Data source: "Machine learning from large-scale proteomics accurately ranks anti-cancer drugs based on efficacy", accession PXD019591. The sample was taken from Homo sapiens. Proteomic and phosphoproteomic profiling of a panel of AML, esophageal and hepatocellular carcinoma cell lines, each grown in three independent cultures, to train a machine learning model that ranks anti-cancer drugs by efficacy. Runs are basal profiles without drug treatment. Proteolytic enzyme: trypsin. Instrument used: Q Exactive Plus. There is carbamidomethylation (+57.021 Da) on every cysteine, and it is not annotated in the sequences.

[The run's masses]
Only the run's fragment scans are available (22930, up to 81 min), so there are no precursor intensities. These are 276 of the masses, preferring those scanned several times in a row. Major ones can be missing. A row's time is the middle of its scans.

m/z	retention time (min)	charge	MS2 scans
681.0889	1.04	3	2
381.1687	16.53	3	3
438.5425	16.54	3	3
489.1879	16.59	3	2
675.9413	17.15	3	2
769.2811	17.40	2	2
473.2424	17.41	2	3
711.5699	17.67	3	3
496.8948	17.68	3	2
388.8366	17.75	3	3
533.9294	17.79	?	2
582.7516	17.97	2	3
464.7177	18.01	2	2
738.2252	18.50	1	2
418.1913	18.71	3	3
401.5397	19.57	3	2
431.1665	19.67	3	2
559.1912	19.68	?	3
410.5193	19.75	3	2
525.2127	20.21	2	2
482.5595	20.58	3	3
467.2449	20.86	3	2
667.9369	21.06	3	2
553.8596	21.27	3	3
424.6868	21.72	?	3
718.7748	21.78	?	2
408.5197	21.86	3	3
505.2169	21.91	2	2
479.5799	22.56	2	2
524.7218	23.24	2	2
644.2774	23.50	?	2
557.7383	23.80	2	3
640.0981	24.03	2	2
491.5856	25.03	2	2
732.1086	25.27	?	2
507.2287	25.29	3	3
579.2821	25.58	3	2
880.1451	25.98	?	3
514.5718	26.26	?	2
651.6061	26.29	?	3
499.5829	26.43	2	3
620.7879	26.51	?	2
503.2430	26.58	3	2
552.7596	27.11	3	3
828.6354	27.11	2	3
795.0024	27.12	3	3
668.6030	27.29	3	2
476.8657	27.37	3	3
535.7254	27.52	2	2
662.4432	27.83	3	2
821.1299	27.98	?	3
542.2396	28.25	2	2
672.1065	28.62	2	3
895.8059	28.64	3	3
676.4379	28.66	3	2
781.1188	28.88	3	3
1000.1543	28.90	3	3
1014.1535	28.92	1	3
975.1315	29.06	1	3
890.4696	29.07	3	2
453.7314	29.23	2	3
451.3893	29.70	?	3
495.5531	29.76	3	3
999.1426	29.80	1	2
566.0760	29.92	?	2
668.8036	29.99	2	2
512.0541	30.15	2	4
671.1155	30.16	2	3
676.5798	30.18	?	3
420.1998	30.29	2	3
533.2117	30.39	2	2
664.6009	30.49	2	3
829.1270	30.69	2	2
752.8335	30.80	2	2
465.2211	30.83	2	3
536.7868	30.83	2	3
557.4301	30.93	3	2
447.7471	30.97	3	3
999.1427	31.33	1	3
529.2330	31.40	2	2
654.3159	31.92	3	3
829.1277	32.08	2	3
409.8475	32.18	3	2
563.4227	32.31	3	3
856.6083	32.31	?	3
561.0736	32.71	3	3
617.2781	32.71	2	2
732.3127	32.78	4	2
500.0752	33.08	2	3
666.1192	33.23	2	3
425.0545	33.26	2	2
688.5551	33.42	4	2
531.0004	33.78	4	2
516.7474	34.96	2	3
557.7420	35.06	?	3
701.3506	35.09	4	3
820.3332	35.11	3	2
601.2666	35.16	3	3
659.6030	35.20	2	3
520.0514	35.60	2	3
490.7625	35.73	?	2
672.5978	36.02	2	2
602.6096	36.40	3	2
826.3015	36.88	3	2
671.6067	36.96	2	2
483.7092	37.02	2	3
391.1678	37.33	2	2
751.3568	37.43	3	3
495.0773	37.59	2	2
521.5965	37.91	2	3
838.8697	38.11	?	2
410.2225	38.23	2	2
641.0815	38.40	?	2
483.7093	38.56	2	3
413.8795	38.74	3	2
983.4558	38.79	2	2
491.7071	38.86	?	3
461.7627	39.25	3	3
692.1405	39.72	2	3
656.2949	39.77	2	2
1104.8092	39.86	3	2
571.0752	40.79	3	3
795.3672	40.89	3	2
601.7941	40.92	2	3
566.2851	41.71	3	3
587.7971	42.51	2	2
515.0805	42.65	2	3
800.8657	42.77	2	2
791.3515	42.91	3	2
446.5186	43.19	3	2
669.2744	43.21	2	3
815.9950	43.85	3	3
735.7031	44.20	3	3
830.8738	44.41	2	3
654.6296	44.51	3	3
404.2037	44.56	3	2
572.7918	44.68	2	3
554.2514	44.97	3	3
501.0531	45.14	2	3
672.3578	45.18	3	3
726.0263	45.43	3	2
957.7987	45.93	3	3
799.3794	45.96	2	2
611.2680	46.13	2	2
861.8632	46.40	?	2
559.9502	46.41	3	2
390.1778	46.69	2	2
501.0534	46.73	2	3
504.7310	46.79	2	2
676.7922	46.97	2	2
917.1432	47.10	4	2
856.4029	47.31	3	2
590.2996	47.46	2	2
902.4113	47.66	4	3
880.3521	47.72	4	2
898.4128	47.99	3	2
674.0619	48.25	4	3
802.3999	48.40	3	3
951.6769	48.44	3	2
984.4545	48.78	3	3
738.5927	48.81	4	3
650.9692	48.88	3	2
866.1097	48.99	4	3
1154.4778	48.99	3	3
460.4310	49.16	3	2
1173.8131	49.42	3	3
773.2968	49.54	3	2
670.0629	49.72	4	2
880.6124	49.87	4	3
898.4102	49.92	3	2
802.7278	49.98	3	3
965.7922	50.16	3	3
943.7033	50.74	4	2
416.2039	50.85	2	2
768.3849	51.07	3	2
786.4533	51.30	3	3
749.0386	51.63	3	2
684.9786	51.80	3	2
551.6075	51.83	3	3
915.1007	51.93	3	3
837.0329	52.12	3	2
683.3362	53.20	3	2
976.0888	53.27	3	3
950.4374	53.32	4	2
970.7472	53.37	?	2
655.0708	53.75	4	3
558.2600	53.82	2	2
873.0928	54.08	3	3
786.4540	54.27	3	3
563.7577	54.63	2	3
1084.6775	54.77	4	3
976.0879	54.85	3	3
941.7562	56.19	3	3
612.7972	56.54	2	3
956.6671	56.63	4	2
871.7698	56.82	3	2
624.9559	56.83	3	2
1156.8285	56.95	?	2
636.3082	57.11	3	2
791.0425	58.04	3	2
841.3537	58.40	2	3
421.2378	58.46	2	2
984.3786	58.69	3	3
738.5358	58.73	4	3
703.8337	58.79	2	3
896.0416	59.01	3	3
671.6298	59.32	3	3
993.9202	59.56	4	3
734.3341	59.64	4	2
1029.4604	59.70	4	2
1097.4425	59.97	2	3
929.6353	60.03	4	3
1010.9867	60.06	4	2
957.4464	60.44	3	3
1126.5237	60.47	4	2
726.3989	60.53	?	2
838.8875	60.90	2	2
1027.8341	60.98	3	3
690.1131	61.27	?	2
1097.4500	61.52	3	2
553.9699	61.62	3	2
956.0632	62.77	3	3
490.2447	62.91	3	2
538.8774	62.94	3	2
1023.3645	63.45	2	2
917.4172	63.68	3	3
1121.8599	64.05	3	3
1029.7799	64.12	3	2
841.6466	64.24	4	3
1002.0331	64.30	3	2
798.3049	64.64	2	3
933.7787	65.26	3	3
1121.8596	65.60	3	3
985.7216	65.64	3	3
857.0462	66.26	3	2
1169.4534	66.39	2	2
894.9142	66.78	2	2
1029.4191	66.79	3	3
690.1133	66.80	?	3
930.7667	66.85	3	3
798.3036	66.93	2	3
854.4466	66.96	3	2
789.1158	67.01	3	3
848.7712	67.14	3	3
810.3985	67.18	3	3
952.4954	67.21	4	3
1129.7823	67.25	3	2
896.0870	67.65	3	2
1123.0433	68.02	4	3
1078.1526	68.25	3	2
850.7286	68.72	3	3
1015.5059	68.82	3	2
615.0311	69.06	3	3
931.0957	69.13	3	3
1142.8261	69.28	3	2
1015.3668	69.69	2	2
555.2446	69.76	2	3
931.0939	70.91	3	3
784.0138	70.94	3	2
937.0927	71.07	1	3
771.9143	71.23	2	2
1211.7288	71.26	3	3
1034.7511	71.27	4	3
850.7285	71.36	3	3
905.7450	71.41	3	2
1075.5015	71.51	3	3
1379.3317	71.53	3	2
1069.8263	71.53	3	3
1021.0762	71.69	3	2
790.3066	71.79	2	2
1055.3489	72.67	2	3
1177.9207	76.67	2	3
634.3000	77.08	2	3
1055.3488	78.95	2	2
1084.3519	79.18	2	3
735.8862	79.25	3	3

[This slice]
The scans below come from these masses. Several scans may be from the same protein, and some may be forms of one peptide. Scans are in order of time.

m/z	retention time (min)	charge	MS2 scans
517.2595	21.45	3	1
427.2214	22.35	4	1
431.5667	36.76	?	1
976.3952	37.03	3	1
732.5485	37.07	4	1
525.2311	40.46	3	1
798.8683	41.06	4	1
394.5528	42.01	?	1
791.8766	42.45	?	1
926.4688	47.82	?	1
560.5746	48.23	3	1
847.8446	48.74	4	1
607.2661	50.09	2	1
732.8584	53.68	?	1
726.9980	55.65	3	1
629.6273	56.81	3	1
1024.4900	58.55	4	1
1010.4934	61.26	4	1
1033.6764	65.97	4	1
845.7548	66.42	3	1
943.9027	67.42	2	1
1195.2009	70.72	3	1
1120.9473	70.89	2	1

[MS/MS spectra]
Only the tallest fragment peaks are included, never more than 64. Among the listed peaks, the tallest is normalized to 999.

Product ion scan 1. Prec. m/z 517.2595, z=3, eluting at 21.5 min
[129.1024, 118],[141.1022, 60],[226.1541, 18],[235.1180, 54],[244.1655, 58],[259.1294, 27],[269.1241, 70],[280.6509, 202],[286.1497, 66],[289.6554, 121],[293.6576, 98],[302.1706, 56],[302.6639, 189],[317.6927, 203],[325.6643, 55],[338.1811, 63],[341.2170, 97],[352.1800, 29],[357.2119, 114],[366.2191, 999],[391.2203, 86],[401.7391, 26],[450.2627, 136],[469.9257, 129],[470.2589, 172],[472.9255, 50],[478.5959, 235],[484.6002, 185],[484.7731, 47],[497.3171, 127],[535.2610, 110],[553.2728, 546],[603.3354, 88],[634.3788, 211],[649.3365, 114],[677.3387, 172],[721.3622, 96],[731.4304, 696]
Possible peptides:
- ERPTS[Phospho]PAPHRPPK [probable]
Protein: NAD-dependent protein deacylase sirtuin-6 (SIRT6, Q8N6T7)
Explained peaks:
129.10	y1-H2O
226.15	y2-H2O
235.12	int(PH)
244.17	y2
269.12	b2-NH3
286.15	b2
317.69	y5^2+
325.66	b6-H3PO4^2+
341.22	y3
366.22	y6^2+
391.22	int(PHR)
401.74	y7^2+
450.26	y8^2+
484.60	parent-H3PO4^3+
484.77	y9-H3PO4^2+
497.32	y4
553.27	b5-H3PO4
634.38	y5
721.36	b7-H3PO4
731.43	y6

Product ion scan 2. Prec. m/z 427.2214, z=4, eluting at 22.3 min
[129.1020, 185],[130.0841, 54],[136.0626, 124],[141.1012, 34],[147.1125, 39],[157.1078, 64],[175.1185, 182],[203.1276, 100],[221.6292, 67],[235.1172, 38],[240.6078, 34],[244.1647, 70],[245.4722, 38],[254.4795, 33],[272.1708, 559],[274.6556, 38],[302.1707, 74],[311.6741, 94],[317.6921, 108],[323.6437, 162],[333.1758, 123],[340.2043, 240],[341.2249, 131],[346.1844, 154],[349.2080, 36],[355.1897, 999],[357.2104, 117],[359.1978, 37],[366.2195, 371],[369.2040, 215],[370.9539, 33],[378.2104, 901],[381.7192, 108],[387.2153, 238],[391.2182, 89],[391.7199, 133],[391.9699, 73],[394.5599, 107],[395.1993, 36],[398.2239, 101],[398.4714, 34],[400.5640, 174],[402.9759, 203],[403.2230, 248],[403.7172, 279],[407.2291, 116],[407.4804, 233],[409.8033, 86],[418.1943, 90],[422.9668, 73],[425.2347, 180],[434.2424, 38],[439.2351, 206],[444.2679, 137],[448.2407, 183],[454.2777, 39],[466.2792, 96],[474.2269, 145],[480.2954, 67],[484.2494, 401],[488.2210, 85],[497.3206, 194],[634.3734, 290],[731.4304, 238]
Against scan 1, this peptide measures about 156.10 Da heavier. Recurring here: that scan's y2, y4, y5, y5^2+, y6 and y6^2+.
Possible peptides:
- RERPT[Phospho]SPAPHRPPK [uncertain]
- RERPTS[Phospho]PAPHRPPK [uncertain]
These differ only in where the modification sits.
Protein: NAD-dependent protein deacylase sirtuin-6 (SIRT6, Q8N6T7)
Explained peaks (first sequence):
129.10	y1-H2O
130.08	y1-NH3
147.11	y1
221.63	b3^2+
244.16	y2
311.67	b5-H3PO4^2+
317.69	y5^2+
355.19	b6-H3PO4^2+
366.22	y6^2+
391.22	int(PHR)
403.72	b7-H3PO4^2+
422.97	parent-NH3^4+
439.24	b8-H3PO4^2+
480.30	y4-NH3
488.22	b8^2+
497.32	y4
634.37	y5
731.43	y6

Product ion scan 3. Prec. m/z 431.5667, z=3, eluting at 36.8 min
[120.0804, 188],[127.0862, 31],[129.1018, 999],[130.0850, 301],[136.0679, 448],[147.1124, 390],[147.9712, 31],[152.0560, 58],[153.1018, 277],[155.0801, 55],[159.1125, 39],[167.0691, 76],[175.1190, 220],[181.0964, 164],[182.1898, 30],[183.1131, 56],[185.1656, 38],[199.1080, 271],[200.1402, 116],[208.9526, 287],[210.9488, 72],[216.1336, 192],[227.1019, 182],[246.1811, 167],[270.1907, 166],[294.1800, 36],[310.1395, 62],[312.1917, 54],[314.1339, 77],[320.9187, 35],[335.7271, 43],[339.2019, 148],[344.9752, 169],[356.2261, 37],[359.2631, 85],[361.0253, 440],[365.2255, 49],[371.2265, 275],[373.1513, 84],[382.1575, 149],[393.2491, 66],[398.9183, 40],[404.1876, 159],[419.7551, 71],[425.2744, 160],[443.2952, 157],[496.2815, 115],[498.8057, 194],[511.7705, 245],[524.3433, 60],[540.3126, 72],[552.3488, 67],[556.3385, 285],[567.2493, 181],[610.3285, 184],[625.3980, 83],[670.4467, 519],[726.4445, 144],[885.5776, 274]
Possible peptides:
- T[Phospho]PESKPTILVK [secure]
Protein: RRP15-like protein (RRP15, Q9Y3B9)
Explained peaks:
129.10	y1-H2O
130.09	y1-NH3
147.11	y1
181.10	b2-H3PO4
246.18	y2
294.18	int(PTI-H2O)
310.14	b3-H3PO4
312.19	int(PTI)
314.13	int(PES)
335.73	y6^2+
359.26	y3
371.23	y10^3+
425.27	int(PTIL)
443.30	y8^2+
498.81	y9-H2O^2+
524.34	int(PTILV)
556.34	y10^2+
670.45	y6
885.58	y8

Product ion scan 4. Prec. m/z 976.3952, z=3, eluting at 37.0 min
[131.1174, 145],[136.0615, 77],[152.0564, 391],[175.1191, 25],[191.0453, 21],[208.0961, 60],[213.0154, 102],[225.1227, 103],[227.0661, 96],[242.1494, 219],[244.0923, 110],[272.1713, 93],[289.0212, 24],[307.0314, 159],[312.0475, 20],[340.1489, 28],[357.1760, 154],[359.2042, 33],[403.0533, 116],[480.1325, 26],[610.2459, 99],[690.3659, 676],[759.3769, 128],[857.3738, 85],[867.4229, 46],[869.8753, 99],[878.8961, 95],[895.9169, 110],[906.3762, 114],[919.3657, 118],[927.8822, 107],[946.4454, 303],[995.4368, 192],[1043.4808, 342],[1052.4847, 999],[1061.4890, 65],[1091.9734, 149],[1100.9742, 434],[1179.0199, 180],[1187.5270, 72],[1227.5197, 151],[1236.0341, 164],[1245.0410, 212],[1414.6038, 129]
Possible peptides:
- LQDSS[Phospho]DPDTGSEEEGSSRLS[Phospho]PPHSPR [outside chance]
- LQDS[Phospho]SDPDTGSEEEGSSRLS[Phospho]PPHSPR [outside chance]
- LQDSS[Phospho]DPDTGSEEEGSS[Phospho]RLSPPHSPR [outside chance]
- LQDS[Phospho]SDPDTGSEEEGSS[Phospho]RLSPPHSPR [outside chance]
These differ only in where the modification sits.
Protein: Rho guanine nucleotide exchange factor 2 (ARHGEF2, Q92974), if the peptide is right
Explained peaks (first sequence):
175.12	y1
225.12	b2-NH3
242.15	b2
244.09	int(QD)
272.17	y2
340.15	b3-NH3
357.18	b3
359.20	y3
690.37	y6
857.37	y7
867.42	y16-H3PO4^2+
895.92	y17-H3PO4^2+
946.45	y18-H3PO4^2+
995.44	y18^2+
1052.48	y20-H3PO4^2+

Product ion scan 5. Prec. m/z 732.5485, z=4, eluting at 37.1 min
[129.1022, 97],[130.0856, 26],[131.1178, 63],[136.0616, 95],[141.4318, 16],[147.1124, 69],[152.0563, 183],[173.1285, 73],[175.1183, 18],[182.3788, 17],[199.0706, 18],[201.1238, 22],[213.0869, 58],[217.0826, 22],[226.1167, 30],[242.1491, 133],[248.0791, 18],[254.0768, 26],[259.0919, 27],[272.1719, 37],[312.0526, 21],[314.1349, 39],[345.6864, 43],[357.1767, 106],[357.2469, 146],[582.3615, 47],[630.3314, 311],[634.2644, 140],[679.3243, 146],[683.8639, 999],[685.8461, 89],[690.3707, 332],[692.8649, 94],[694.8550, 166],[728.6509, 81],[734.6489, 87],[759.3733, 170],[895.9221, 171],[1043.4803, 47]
Possible peptides:
- LQDSS[Phospho]DPDTGSEEEGSSRLS[Phospho]PPHSPR [outside chance]
- LQDS[Phospho]SDPDTGSEEEGSSRLS[Phospho]PPHSPR [outside chance]
- LQDSS[Phospho]DPDTGSEEEGS[Phospho]SRLSPPHSPR [outside chance]
- LQDSS[Phospho]DPDTGSEEEGSS[Phospho]RLSPPHSPR [outside chance]
These differ only in where the modification sits.
Protein: Rho guanine nucleotide exchange factor 2 (ARHGEF2, Q92974), if the peptide is right
Explained peaks (first sequence):
175.12	y1
199.07	int(DT-H2O)
213.09	int(DP)
217.08	int(DT)
242.15	b2
259.09	int(EE)
272.17	y2
314.13	int(PDT)
345.69	y6^2+
357.18	b3
630.33	y12-H3PO4^2+
679.32	y12^2+
690.37	y6
694.86	y13-H3PO4^2+
734.65	y20^3+
759.37	y14-H3PO4^2+
895.92	y17-H3PO4^2+

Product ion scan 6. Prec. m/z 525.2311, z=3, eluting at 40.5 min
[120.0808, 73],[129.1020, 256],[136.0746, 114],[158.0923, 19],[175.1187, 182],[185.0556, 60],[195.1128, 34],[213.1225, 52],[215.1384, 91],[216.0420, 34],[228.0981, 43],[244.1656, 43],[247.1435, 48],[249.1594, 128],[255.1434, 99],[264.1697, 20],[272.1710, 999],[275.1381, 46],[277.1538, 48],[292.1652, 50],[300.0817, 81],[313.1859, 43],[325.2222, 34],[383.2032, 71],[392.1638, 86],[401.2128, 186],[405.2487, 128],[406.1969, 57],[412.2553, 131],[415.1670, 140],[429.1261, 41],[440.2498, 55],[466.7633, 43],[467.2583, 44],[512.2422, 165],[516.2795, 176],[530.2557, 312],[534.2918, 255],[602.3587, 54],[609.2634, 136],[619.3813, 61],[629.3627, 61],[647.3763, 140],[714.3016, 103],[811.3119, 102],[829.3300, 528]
Possible peptides:
- KYIEIDS[Phospho]DEEPR [secure]
Protein: Protein SDA1 homolog (SDAD1, Q9NVU7)
Explained peaks:
136.07	Imm-Y
158.09	y1-NH3
175.12	y1
249.16	int(YI-CO)
255.14	y2-NH3
264.17	a2
272.17	y2
275.14	b2-NH3
277.15	int(YI)
292.17	b2
383.20	y3-H2O
401.21	y3
405.25	b3
406.20	int(YIE)
415.17	y7-H3PO4^2+
512.24	y4-H2O
516.28	b4-H2O
530.26	y4
534.29	b4
619.38	a5
629.36	b5-H2O
647.38	b5
714.30	y6-H3PO4
829.33	y7-H3PO4

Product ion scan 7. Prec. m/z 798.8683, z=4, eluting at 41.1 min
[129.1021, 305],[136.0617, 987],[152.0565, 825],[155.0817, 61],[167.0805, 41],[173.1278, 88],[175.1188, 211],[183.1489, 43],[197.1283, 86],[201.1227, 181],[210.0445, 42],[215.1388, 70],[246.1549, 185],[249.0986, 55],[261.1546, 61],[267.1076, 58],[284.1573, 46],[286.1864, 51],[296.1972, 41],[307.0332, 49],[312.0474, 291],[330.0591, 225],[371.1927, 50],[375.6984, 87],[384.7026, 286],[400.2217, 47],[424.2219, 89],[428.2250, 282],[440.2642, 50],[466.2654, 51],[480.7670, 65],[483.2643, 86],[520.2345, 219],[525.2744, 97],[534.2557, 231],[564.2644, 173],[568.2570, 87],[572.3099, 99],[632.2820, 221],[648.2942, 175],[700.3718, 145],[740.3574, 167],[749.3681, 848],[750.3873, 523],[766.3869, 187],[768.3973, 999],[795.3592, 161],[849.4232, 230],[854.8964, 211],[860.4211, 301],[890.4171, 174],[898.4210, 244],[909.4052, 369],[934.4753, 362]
Possible peptides:
- ISLTSLHSASSNTSLSGHRGS[Phospho]PS[Phospho]PPQAEAR [uncertain]
- ISLTSLHSASSNTSLS[Phospho]GHRGSPS[Phospho]PPQAEAR [outside chance]
These differ only in where the modification sits.
Protein: SH3KBP1-binding protein 1 (SHKBP1, Q8TBC3)
Explained peaks (first sequence):
173.13	a2
175.12	y1
201.12	b2
246.15	y2
296.20	b3-H2O
375.70	y7-H2O^2+
384.70	y7^2+
428.23	y4-H2O
750.39	b15^2+
768.40	y7
854.90	y16-H3PO4^2+
898.42	y17-H3PO4^2+
934.48	y9-H3PO4

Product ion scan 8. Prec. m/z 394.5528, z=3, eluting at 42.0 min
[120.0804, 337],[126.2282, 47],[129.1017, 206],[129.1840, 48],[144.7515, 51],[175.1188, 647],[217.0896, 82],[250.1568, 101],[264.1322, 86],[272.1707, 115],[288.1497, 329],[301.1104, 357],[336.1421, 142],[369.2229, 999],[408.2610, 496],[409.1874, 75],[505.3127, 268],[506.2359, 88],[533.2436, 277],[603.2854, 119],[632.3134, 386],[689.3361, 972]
Possible peptides:
- KLS[Phospho]PPPLPPR [secure]
Protein: Phosphatidylinositol 4-phosphate 3-kinase C2 domain-containing subunit beta (PIK3C2B, O00750)
Explained peaks:
175.12	y1
272.17	y2
369.22	y3
408.26	b4-H3PO4
409.19	b3
505.31	b5-H3PO4
506.24	b4
603.29	b5

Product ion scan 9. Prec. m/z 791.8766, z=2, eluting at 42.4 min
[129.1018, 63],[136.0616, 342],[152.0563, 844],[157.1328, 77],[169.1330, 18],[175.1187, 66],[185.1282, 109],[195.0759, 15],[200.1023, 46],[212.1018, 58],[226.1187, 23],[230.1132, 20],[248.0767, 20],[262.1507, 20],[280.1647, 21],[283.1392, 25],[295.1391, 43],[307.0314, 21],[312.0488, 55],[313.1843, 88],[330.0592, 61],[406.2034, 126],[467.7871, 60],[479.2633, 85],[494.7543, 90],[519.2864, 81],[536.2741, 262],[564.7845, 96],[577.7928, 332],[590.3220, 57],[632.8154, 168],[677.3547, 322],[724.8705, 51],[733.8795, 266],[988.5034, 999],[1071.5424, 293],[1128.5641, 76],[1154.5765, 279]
Possible peptides:
- LAQTT[Phospho]PVDSALGSSR [secure]
Protein: DNA-binding protein RFX7 (RFX7, Q2KHR2)
Explained peaks:
157.13	a2
175.12	y1
185.13	b2
200.10	int(AQ)
212.10	int(QT-H2O)
230.11	int(QT)
262.15	y2
313.18	b3
406.20	y4
494.75	y10^2+
519.29	y5
536.27	y11-H3PO4^2+
590.32	y6
677.35	y7
988.50	y10
1071.54	y11-H3PO4

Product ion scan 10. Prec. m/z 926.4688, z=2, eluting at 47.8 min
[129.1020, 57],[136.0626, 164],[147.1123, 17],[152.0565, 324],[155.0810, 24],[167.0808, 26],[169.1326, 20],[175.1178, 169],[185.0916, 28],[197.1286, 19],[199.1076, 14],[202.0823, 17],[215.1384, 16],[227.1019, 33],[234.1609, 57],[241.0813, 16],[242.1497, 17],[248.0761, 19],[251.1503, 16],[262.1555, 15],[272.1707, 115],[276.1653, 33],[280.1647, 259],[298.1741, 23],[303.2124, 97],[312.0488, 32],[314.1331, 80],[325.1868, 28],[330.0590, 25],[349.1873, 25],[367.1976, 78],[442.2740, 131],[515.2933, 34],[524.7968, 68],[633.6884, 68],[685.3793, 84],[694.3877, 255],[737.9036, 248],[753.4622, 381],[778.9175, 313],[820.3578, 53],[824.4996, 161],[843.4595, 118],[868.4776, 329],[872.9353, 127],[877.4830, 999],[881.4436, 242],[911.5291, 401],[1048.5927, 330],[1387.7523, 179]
Possible peptides:
- S[Phospho]PISPELHSAPLTPVAR [favoured]
- SPIS[Phospho]PELHSAPLTPVAR [outside chance]
These differ only in where the modification sits.
Protein: KAT8 regulatory NSL complex subunit 1 (KANSL1, Q7Z3B3)
Explained peaks (first sequence):
167.08	b2-H3PO4
169.13	int(PV-CO)
175.12	y1
185.09	int(SP)
197.13	int(PV)
199.11	int(TP)
215.14	int(LT)
227.10	int(PE)
251.15	int(LH)
280.16	b3-H3PO4
298.17	int(PIS)
314.13	int(SPE)
367.20	b4-H3PO4
442.27	y4
524.80	y10^2+
685.38	y13-H2O^2+
694.39	y13^2+
737.90	y14^2+
753.46	y7
824.50	y8
877.48	parent-H3PO4^2+
911.53	y9
1048.59	y10
1387.75	y13

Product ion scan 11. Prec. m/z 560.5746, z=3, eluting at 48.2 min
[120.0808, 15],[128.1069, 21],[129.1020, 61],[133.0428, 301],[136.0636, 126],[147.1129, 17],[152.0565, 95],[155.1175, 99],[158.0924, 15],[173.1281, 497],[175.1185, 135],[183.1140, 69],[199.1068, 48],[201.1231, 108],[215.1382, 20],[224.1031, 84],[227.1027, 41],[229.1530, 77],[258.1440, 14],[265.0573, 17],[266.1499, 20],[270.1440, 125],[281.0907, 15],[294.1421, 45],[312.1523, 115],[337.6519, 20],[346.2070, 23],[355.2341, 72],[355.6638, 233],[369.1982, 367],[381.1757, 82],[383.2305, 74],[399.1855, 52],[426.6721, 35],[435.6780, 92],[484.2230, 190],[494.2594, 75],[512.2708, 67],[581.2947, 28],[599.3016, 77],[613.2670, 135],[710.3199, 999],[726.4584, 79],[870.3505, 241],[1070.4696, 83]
Possible peptides:
- SLS[Phospho]IESLCPEDGHR [uncertain]
- S[Phospho]LSIESLCPEDGHR [uncertain]
These differ only in where the modification sits.
Protein: StAR-related lipid transfer protein 8 (STARD8, Q92502)
Explained peaks (first sequence):
133.04	Imm-C(cam)
158.09	y1-NH3
173.13	a2
175.12	y1
183.11	b2-H2O
199.11	int(PE-CO)
201.12	b2
227.10	int(PE)
270.14	b3-H3PO4
281.09	int(LS[Phospho])
355.66	y6^2+
369.20	y3
383.23	b4-H3PO4
426.67	y7-H2O^2+
435.68	y7^2+
484.22	y4
512.27	b5-H3PO4
599.30	b6-H3PO4
613.27	y5
710.32	y6
870.35	y7
1070.47	y9

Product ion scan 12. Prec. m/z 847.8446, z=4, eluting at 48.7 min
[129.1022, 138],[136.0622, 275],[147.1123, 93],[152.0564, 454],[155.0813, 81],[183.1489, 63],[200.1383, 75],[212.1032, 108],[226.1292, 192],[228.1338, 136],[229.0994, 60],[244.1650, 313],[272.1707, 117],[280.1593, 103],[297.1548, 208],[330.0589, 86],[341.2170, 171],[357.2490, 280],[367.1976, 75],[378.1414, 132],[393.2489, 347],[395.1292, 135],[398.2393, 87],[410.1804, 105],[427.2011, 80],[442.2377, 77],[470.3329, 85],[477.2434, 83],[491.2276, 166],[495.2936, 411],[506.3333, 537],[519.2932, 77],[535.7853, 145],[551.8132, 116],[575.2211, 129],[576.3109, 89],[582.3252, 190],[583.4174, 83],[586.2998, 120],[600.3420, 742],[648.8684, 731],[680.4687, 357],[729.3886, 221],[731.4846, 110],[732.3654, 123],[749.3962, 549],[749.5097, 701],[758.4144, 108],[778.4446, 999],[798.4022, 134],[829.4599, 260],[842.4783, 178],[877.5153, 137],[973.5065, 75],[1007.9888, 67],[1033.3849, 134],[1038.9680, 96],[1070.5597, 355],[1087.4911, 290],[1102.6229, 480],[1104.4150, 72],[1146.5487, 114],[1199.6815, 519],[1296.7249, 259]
Possible peptides:
- S[Phospho]PHS[Phospho]PS[Phospho]PIATPPSQSSSCSDAPMLSTVHSAK [outside chance]
- SPHS[Phospho]PS[Phospho]PIAT[Phospho]PPSQSSSCSDAPMLSTVHSAK [outside chance]
- S[Phospho]PHSPS[Phospho]PIAT[Phospho]PPSQSSSCSDAPMLSTVHSAK [outside chance]
- S[Phospho]PHS[Phospho]PSPIAT[Phospho]PPSQSSSCSDAPMLSTVHSAK [outside chance]
These differ only in where the modification sits.
Protein: Bcl-2-associated transcription factor 1 (BCLAF1, Q9NYF8)
Explained peaks (first sequence):
129.10	y1-H2O
147.11	y1
200.14	y2-H2O
442.24	y4
535.79	y10^2+
729.39	y7
842.48	y8
973.51	y9
1038.97	y20^2+
1070.56	y10
1087.49	y21^2+

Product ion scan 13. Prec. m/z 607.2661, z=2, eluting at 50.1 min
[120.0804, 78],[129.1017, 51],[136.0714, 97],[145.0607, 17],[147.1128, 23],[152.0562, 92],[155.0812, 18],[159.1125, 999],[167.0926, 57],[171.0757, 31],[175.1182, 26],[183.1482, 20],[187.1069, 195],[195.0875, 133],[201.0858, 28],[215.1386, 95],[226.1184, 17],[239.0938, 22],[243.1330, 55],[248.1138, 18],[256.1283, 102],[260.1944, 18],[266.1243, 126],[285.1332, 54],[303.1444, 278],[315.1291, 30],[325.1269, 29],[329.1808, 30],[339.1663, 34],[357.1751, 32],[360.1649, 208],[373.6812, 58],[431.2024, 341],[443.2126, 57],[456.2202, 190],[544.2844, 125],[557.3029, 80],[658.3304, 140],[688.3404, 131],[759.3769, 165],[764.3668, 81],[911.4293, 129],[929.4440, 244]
Possible peptides:
- SVS[Phospho]TTNIAGHF [probable]
Protein: Rho guanine nucleotide exchange factor 2 (ARHGEF2, Q92974)
Explained peaks:
120.08	Imm-F
159.11	a2
167.09	int(GH-CO)
187.11	b2
195.09	int(GH)
256.13	b3-H3PO4
266.12	int(AGH)
285.13	y2-H2O
303.14	y2
329.18	int(TNI)
357.18	b4-H3PO4
360.16	y3
431.20	y4
544.28	y5
658.33	y6
759.38	y7
929.44	y9-H3PO4

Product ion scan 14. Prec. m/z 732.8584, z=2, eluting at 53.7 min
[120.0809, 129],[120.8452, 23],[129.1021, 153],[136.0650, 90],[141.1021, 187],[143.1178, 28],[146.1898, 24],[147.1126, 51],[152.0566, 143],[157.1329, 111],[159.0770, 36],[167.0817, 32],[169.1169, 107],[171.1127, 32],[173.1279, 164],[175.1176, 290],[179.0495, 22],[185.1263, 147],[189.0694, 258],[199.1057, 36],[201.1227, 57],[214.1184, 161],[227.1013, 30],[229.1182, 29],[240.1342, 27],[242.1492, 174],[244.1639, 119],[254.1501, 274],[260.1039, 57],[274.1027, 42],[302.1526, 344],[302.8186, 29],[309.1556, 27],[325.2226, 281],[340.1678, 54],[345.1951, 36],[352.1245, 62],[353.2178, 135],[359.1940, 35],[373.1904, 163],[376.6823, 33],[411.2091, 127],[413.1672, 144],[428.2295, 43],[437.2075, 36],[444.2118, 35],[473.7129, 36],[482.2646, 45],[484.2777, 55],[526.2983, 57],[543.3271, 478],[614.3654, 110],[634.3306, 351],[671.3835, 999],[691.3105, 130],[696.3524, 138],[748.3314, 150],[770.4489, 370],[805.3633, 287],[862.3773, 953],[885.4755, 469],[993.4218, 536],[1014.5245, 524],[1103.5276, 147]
Possible peptides:
- ALS[Phospho]VEDVGAPSLAR [secure]
Protein: Uncharacterized protein KIAA1614 (KIAA1614, Q5VZ46)
Explained peaks:
157.13	a2
173.13	int(SL-CO)
175.12	y1
185.13	b2
201.12	int(SL)
229.12	int(VE)
254.15	b3-H3PO4
352.12	b3
353.22	b4-H3PO4
482.26	b5-H3PO4
526.30	y5-NH3
543.33	y5
614.37	y6
671.38	y7
696.35	b7-H3PO4
770.45	y8
885.48	y9
1014.52	y10

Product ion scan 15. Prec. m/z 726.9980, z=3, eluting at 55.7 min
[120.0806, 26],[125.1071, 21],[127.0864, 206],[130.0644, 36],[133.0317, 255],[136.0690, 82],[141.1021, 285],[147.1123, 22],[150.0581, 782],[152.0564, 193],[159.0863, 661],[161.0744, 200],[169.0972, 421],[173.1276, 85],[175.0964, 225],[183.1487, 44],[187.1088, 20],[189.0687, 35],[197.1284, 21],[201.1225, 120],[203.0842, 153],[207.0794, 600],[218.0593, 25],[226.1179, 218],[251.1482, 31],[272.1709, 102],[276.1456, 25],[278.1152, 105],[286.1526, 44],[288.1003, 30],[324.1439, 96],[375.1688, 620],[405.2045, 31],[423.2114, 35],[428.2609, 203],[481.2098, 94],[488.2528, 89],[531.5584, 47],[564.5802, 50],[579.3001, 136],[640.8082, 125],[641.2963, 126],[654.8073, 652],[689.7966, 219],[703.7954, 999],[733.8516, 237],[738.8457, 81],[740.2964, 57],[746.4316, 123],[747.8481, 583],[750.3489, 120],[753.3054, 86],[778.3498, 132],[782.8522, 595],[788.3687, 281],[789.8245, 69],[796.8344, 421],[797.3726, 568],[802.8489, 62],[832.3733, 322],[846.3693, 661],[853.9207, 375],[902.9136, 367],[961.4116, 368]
Possible peptides:
- LSSESHHGGS[Phospho]PIHWVLPAGM [secure]
Protein: YTH domain-containing protein 1 (YTHDC1, Q96MU7)
Explained peaks:
141.10	int(PA-CO)
150.06	y1
169.10	int(PA)
173.13	a2
189.07	y2-H2O
201.12	b2
207.08	y2
226.12	int(PAG)
251.15	int(IH)
278.12	y3
286.15	int(WV)
324.14	int(HW)
375.17	y4
423.21	int(HWV)
481.21	b10-H3PO4^2+
488.25	y5
654.81	b13-H3PO4^2+
703.80	b13^2+
746.43	int(PIHWVL)
747.85	b14-H3PO4^2+
750.35	a7
778.35	b7
796.83	b14^2+
797.37	b15-H3PO4^2+
846.37	b15^2+
853.92	b16-H3PO4^2+
902.91	b16^2+
961.41	b10-H3PO4

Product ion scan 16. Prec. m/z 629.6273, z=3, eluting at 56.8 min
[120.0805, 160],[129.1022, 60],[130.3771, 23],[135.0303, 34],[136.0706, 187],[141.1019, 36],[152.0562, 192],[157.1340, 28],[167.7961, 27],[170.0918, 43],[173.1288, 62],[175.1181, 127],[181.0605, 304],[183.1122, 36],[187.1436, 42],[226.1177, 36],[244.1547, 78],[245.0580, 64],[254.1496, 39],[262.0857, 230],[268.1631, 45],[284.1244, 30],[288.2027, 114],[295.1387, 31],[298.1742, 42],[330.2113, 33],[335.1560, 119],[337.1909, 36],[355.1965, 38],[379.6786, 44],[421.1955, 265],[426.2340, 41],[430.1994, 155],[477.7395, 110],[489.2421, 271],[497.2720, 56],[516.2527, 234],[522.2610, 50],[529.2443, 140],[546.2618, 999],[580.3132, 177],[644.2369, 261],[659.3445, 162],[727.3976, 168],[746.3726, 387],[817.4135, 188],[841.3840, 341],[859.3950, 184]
Possible peptides:
- NM[Oxidation]PGLSAATLASLGGTSS[Phospho]R [uncertain]
- NM[Oxidation]PGLSAATLASLGGTS[Phospho]SR [outside chance]
- NM[Oxidation]PGLSAATLASLGGT[Phospho]SSR [outside chance]
These differ only in where the modification sits.
Protein: Leucine-rich repeat flightless-interacting protein 1 (LRRFIP1, Q32MZ4)
Explained peaks (first sequence):
175.12	y1
245.06	b2-NH3
262.09	b2
268.16	int(PGL)
295.14	b3-CH4SO
355.20	int(PGLS)
426.23	int(PGLSA)
489.24	y5-H3PO4
497.27	int(PGLSAA)
529.24	b5
546.26	y6-H3PO4
644.24	y6
659.34	y7-H3PO4
746.37	y8-H3PO4
817.41	y9-H3PO4
841.38	b9-H2O
859.40	b9

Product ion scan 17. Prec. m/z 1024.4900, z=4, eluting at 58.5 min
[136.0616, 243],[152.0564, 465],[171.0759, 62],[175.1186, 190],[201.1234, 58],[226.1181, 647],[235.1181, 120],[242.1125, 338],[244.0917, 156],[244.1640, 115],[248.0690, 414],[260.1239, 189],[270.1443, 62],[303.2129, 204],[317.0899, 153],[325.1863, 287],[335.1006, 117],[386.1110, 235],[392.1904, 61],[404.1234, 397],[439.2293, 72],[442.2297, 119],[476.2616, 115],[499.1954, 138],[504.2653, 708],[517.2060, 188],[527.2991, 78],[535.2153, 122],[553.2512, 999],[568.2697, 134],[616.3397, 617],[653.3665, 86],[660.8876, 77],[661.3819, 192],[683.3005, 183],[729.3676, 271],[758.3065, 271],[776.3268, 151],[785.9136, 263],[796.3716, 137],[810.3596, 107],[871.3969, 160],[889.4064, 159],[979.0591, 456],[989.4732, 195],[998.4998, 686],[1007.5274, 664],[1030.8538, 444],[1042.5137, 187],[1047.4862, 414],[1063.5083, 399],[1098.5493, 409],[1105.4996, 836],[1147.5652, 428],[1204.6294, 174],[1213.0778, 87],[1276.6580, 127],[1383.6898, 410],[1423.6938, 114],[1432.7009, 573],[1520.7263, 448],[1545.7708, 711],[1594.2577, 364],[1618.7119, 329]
Possible peptides:
- SCSSISTALPQVNEDLVSLPHQLPEASEPPQS[Phospho]PSEKR [probable]
Protein: Ubiquitin carboxyl-terminal hydrolase 36 (USP36, Q9P275)
Explained peaks:
175.12	y1
201.12	int(SI)
226.12	int(PQ)
235.12	int(PH)
242.11	int(STA-H2O)
244.09	int(NE)
248.07	b2
260.12	int(STA)
303.21	y2
317.09	b3-H2O
325.19	int(PQV)
335.10	b3
404.12	b4-H2O
439.23	int(PQVN)
442.23	int(PSEK)
476.26	int(LPHQ)
504.27	y9-H3PO4^2+
517.21	b5-H2O
535.22	b5
553.25	y9^2+
568.27	int(PQVNE)
616.34	y5
683.30	int(PQVNED)
776.33	b8-H2O
889.41	b9-H2O
998.50	y18-H3PO4^2+
1007.53	y9-H3PO4
1047.49	y18^2+
1063.51	y28^3+
1098.55	y20-H3PO4^2+
1105.50	y9
1204.63	y22-H3PO4^2+
1383.69	y25-H3PO4^2+
1520.73	y14-H3PO4
1545.77	y28-H3PO4^2+
1618.71	y14

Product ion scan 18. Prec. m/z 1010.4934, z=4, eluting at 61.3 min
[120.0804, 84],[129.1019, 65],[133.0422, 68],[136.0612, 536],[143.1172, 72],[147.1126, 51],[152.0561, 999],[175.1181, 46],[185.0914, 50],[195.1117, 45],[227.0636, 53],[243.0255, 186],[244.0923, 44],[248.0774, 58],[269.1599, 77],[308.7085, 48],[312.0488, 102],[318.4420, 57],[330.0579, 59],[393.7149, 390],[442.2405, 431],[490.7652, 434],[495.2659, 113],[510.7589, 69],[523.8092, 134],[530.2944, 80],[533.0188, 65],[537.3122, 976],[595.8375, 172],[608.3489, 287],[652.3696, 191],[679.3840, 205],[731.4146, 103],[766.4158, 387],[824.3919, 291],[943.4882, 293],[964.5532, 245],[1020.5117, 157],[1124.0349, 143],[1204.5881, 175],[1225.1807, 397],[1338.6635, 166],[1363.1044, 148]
Possible peptides:
- GSPPRPPPPPPLLGTVSS[Phospho]PSSS[Phospho]PTHLWTGEVSAAPPPAR [outside chance]
- GSPPRPPPPPPLLGTVSS[Phospho]PSS[Phospho]SPTHLWTGEVSAAPPPAR [outside chance]
- GSPPRPPPPPPLLGTVSSPSS[Phospho]S[Phospho]PTHLWTGEVSAAPPPAR [outside chance]
- GSPPRPPPPPPLLGTVSSPS[Phospho]SS[Phospho]PTHLWTGEVSAAPPPAR [outside chance]
These differ only in where the modification sits.
Protein: Protein FAM117B (FAM117B, Q6P1L5), if the peptide is right
Explained peaks (first sequence):
175.12	y1
185.09	int(SP)
195.11	int(PP)
269.16	y5^2+
393.71	b8^2+
442.24	b9^2+
490.77	b10^2+
495.27	b5
530.29	b11-H2O^2+
537.31	y5
595.84	b12^2+
608.35	y6
652.37	b13^2+
679.38	y7
731.41	b15^2+
766.42	y8
1338.66	y13

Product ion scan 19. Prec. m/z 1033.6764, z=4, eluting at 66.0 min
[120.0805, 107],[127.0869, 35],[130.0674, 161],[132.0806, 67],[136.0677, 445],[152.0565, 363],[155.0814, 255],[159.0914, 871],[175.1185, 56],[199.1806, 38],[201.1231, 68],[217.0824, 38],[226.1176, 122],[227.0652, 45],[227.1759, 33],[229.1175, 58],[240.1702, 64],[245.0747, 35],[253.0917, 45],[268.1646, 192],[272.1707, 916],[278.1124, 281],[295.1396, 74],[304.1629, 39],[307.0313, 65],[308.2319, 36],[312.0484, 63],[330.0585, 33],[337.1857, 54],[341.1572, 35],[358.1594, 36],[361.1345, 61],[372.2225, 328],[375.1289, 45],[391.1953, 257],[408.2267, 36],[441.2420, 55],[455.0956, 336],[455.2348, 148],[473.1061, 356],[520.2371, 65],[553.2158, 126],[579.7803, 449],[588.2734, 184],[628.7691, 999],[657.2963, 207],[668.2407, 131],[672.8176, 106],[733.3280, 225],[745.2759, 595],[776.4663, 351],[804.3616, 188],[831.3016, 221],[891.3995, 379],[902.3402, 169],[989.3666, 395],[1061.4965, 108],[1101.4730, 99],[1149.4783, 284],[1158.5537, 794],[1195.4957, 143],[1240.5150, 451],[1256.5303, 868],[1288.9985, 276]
Possible peptides:
- DTFEHDPS[Phospho]ESIDEFNKSSATSGDIWPGLSAYDNS[Phospho]PR [outside chance]
- DTFEHDPSES[Phospho]IDEFNKSSATSGDIWPGLSAYDNS[Phospho]PR [outside chance]
- DTFEHDPSESIDEFNKSS[Phospho]ATSGDIWPGLSAYDNS[Phospho]PR [outside chance]
- DTFEHDPSESIDEFNKS[Phospho]SATSGDIWPGLSAYDNS[Phospho]PR [outside chance]
These differ only in where the modification sits.
Protein: Bcl-2-associated transcription factor 1 (BCLAF1, Q9NYF8), if the peptide is right
Explained peaks (first sequence):
120.08	Imm-F
127.09	int(PG-CO)
155.08	int(PG)
159.09	Imm-W
175.12	y1
201.12	int(SI)
217.08	b2
227.07	int(DE-H2O)
229.12	int(ID)
245.07	int(DE)
253.09	int(HD)
268.16	int(PGL)
272.17	y2
358.16	int(IDE)
361.13	int(TSGD)
455.23	y4-H3PO4
553.22	y4
579.78	y11-H3PO4^2+
628.77	y11^2+
668.24	y5
672.82	y12-H3PO4^2+
733.33	y6-H3PO4
745.28	b6
804.36	y7-H3PO4
831.30	y6
891.40	y8-H3PO4
902.34	y7
989.37	y8
1061.50	y10-H3PO4
1158.55	y11-H3PO4
1240.52	b11-H3PO4
1256.53	y11
1289.00	b23^2+

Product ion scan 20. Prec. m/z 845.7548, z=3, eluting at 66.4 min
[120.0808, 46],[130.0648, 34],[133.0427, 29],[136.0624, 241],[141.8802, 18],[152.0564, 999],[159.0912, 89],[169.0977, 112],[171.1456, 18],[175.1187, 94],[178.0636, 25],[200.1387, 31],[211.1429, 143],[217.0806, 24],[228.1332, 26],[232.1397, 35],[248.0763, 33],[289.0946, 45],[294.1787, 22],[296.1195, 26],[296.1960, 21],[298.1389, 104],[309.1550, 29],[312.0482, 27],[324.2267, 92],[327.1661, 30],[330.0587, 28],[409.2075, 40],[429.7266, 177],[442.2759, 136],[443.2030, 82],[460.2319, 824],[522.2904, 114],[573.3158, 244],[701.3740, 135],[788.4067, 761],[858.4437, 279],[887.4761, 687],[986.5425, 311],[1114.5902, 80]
Possible peptides:
- VSEPLLSATSAS[Phospho]PTQVVSQLPMGR [uncertain]
- VS[Phospho]EPLLSATSASPTQVVSQLPMGR [outside chance]
- VSEPLLS[Phospho]ATSASPTQVVSQLPMGR [outside chance]
- VSEPLLSATS[Phospho]ASPTQVVSQLPMGR [outside chance]
These differ only in where the modification sits.
Protein: Myocardin-related transcription factor A (MRTFA, Q969V6)
Explained peaks (first sequence):
169.10	b2-H2O
175.12	y1
200.14	int(QV-CO)
211.14	int(PL)
217.08	int(SE)
228.13	int(QV)
232.14	y2
298.14	b3-H2O
309.16	int(PTQ-H2O)
324.23	int(PLL)
327.17	int(PTQ)
443.20	y4-NH3
460.23	y4
573.32	y5
701.37	y6
788.41	y7
887.48	y8
986.54	y9
1114.59	y10

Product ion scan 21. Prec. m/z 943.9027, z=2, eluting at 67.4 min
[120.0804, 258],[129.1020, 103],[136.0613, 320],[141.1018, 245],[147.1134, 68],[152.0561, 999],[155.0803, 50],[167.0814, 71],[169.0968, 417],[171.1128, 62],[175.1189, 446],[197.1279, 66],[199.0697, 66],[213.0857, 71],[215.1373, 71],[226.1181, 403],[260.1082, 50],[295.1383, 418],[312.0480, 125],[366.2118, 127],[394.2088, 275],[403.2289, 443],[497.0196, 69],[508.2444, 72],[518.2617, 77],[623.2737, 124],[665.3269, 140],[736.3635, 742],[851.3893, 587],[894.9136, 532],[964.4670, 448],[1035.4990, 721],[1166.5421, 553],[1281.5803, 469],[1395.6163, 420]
Possible peptides:
- PAGS[Phospho]VNDMALDAFDLDR [secure]
Protein: Ena/VASP-like protein (EVL, Q9UI08)
Explained peaks:
120.08	Imm-F
141.10	a2
169.10	b2
175.12	y1
226.12	b3
295.14	b4-H3PO4
394.21	b5-H3PO4
403.23	y3
508.24	b6-H3PO4
518.26	y4
623.27	b7-H3PO4
665.33	y5
736.36	y6
851.39	y7
894.91	parent-H3PO4^2+
964.47	y8
1035.50	y9
1166.54	y10
1281.58	y11
1395.62	y12

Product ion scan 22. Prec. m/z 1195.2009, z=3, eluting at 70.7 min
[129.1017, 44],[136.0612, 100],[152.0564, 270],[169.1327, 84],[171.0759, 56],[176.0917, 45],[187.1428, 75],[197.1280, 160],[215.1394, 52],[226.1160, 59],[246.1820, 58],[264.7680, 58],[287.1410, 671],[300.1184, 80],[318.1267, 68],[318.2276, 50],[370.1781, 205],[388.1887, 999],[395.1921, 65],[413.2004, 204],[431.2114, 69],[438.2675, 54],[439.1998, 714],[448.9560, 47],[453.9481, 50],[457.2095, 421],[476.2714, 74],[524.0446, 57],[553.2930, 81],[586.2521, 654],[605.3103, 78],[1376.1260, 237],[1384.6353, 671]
Possible peptides:
- [Acetyl]-MITSELPVLQDSTNETTAHSDAGS[Phospho]ELEETEVK [outside chance]
- [Acetyl]-MITSELPVLQDSTNETTAHS[Phospho]DAGSELEETEVK [outside chance]
- [Acetyl]-MITSELPVLQDS[Phospho]TNETTAHSDAGSELEETEVK [outside chance]
These differ only in where the modification sits.
Protein: Cohesin subunit SA-1 (STAG1, Q8WVM7), if the peptide is right
Explained peaks (first sequence):
129.10	y1-H2O
169.13	int(PV-CO)
187.14	int(IT-CO)
197.13	int(PV)
215.14	int(IT)
246.18	y2
287.14	b2
300.12	int(TSE-H2O)
318.13	int(TSE)
370.18	b3-H2O
388.19	b3
431.21	int(ITSE)
438.27	int(PVLQ)
457.21	b4-H2O
476.27	y4
553.29	int(PVLQD)
586.25	b5-H2O
605.31	y5

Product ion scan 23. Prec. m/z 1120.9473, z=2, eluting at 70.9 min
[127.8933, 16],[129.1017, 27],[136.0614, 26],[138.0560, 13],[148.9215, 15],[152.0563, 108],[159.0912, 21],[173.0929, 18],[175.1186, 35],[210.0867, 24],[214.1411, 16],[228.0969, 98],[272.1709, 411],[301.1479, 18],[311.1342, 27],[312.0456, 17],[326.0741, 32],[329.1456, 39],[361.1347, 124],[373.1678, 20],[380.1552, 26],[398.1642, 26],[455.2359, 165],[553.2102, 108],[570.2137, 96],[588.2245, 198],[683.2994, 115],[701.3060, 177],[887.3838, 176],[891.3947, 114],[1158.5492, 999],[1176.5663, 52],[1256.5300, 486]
Possible peptides:
- S[Phospho]SATSGDIWPGLSAYDNS[Phospho]PR [uncertain]
- SS[Phospho]ATSGDIWPGLSAYDNS[Phospho]PR [outside chance]
These differ only in where the modification sits.
Protein: Bcl-2-associated transcription factor 1 (BCLAF1, Q9NYF8)
Explained peaks (first sequence):
159.09	Imm-W
173.09	int(AT)
175.12	y1
228.10	b3-H3PO4
272.17	y2
326.07	b3
329.15	b4-H3PO4
361.13	int(TSGD)
373.17	int(SGDI)
455.24	y4-H3PO4
553.21	y4
588.22	b7-H3PO4
701.31	b8-H3PO4
887.38	b9-H3PO4
891.39	y8-H3PO4
1158.55	y11-H3PO4
1256.53	y11

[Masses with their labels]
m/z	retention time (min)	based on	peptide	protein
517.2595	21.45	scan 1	ERPTS[Phospho]PAPHRPPK	SIRT6
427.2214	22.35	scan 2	RERPT[Phospho]SPAPHRPPK (site uncertain)	SIRT6
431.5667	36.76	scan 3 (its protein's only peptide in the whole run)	T[Phospho]PESKPTILVK	RRP15 (rests on one peptide)
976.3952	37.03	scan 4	LQDSS[Phospho]DPDTGSEEEGSSRLS[Phospho]PPHSPR (only a guess)	ARHGEF2, if the peptide is right
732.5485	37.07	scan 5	LQDSS[Phospho]DPDTGSEEEGSSRLS[Phospho]PPHSPR (only a guess)	ARHGEF2, if the peptide is right
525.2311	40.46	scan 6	KYIEIDS[Phospho]DEEPR	SDAD1
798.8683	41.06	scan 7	ISLTSLHSASSNTSLSGHRGS[Phospho]PS[Phospho]PPQAEAR (site uncertain)	SHKBP1
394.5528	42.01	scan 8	KLS[Phospho]PPPLPPR	PIK3C2B
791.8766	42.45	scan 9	LAQTT[Phospho]PVDSALGSSR	RFX7
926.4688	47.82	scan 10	S[Phospho]PISPELHSAPLTPVAR (site uncertain)	KANSL1
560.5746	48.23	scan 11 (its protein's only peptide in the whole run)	SLS[Phospho]IESLCPEDGHR (site uncertain)	STARD8 (rests on one peptide)
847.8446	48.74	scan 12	S[Phospho]PHS[Phospho]PS[Phospho]PIATPPSQSSSCSDAPMLSTVHSAK (site uncertain)	BCLAF1
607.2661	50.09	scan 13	SVS[Phospho]TTNIAGHF	ARHGEF2
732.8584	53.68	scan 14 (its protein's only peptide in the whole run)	ALS[Phospho]VEDVGAPSLAR	KIAA1614 (rests on one peptide)
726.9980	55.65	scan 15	LSSESHHGGS[Phospho]PIHWVLPAGM	YTHDC1
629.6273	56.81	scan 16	NM[Oxidation]PGLSAATLASLGGTSS[Phospho]R (site uncertain)	LRRFIP1
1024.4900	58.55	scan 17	SCSSISTALPQVNEDLVSLPHQLPEASEPPQS[Phospho]PSEKR	USP36
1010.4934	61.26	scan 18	GSPPRPPPPPPLLGTVSS[Phospho]PSSS[Phospho]PTHLWTGEVSAAPPPAR (only a guess)	FAM117B, if the peptide is right
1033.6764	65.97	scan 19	DTFEHDPS[Phospho]ESIDEFNKSSATSGDIWPGLSAYDNS[Phospho]PR (only a guess)	BCLAF1, if the peptide is right
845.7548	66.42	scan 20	VSEPLLSATSAS[Phospho]PTQVVSQLPMGR (site uncertain)	MRTFA
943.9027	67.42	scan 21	PAGS[Phospho]VNDMALDAFDLDR	EVL
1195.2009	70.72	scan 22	[Acetyl]-MITSELPVLQDSTNETTAHSDAGS[Phospho]ELEETEVK (only a guess)	STAG1, if the peptide is right
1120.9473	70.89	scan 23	S[Phospho]SATSGDIWPGLSAYDNS[Phospho]PR (site uncertain)	BCLAF1

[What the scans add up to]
- Scans 1 and 2: 2 peptides of NAD-dependent protein deacylase sirtuin-6 (SIRT6, Q8N6T7). These scans cover residues 333-346 of its 355 residues.
- Scans 12 and 23: 2 peptides of Bcl-2-associated transcription factor 1 (BCLAF1, Q9NYF8). These scans cover residues 205-255 of its 920 residues. Scan 19 may belong here too.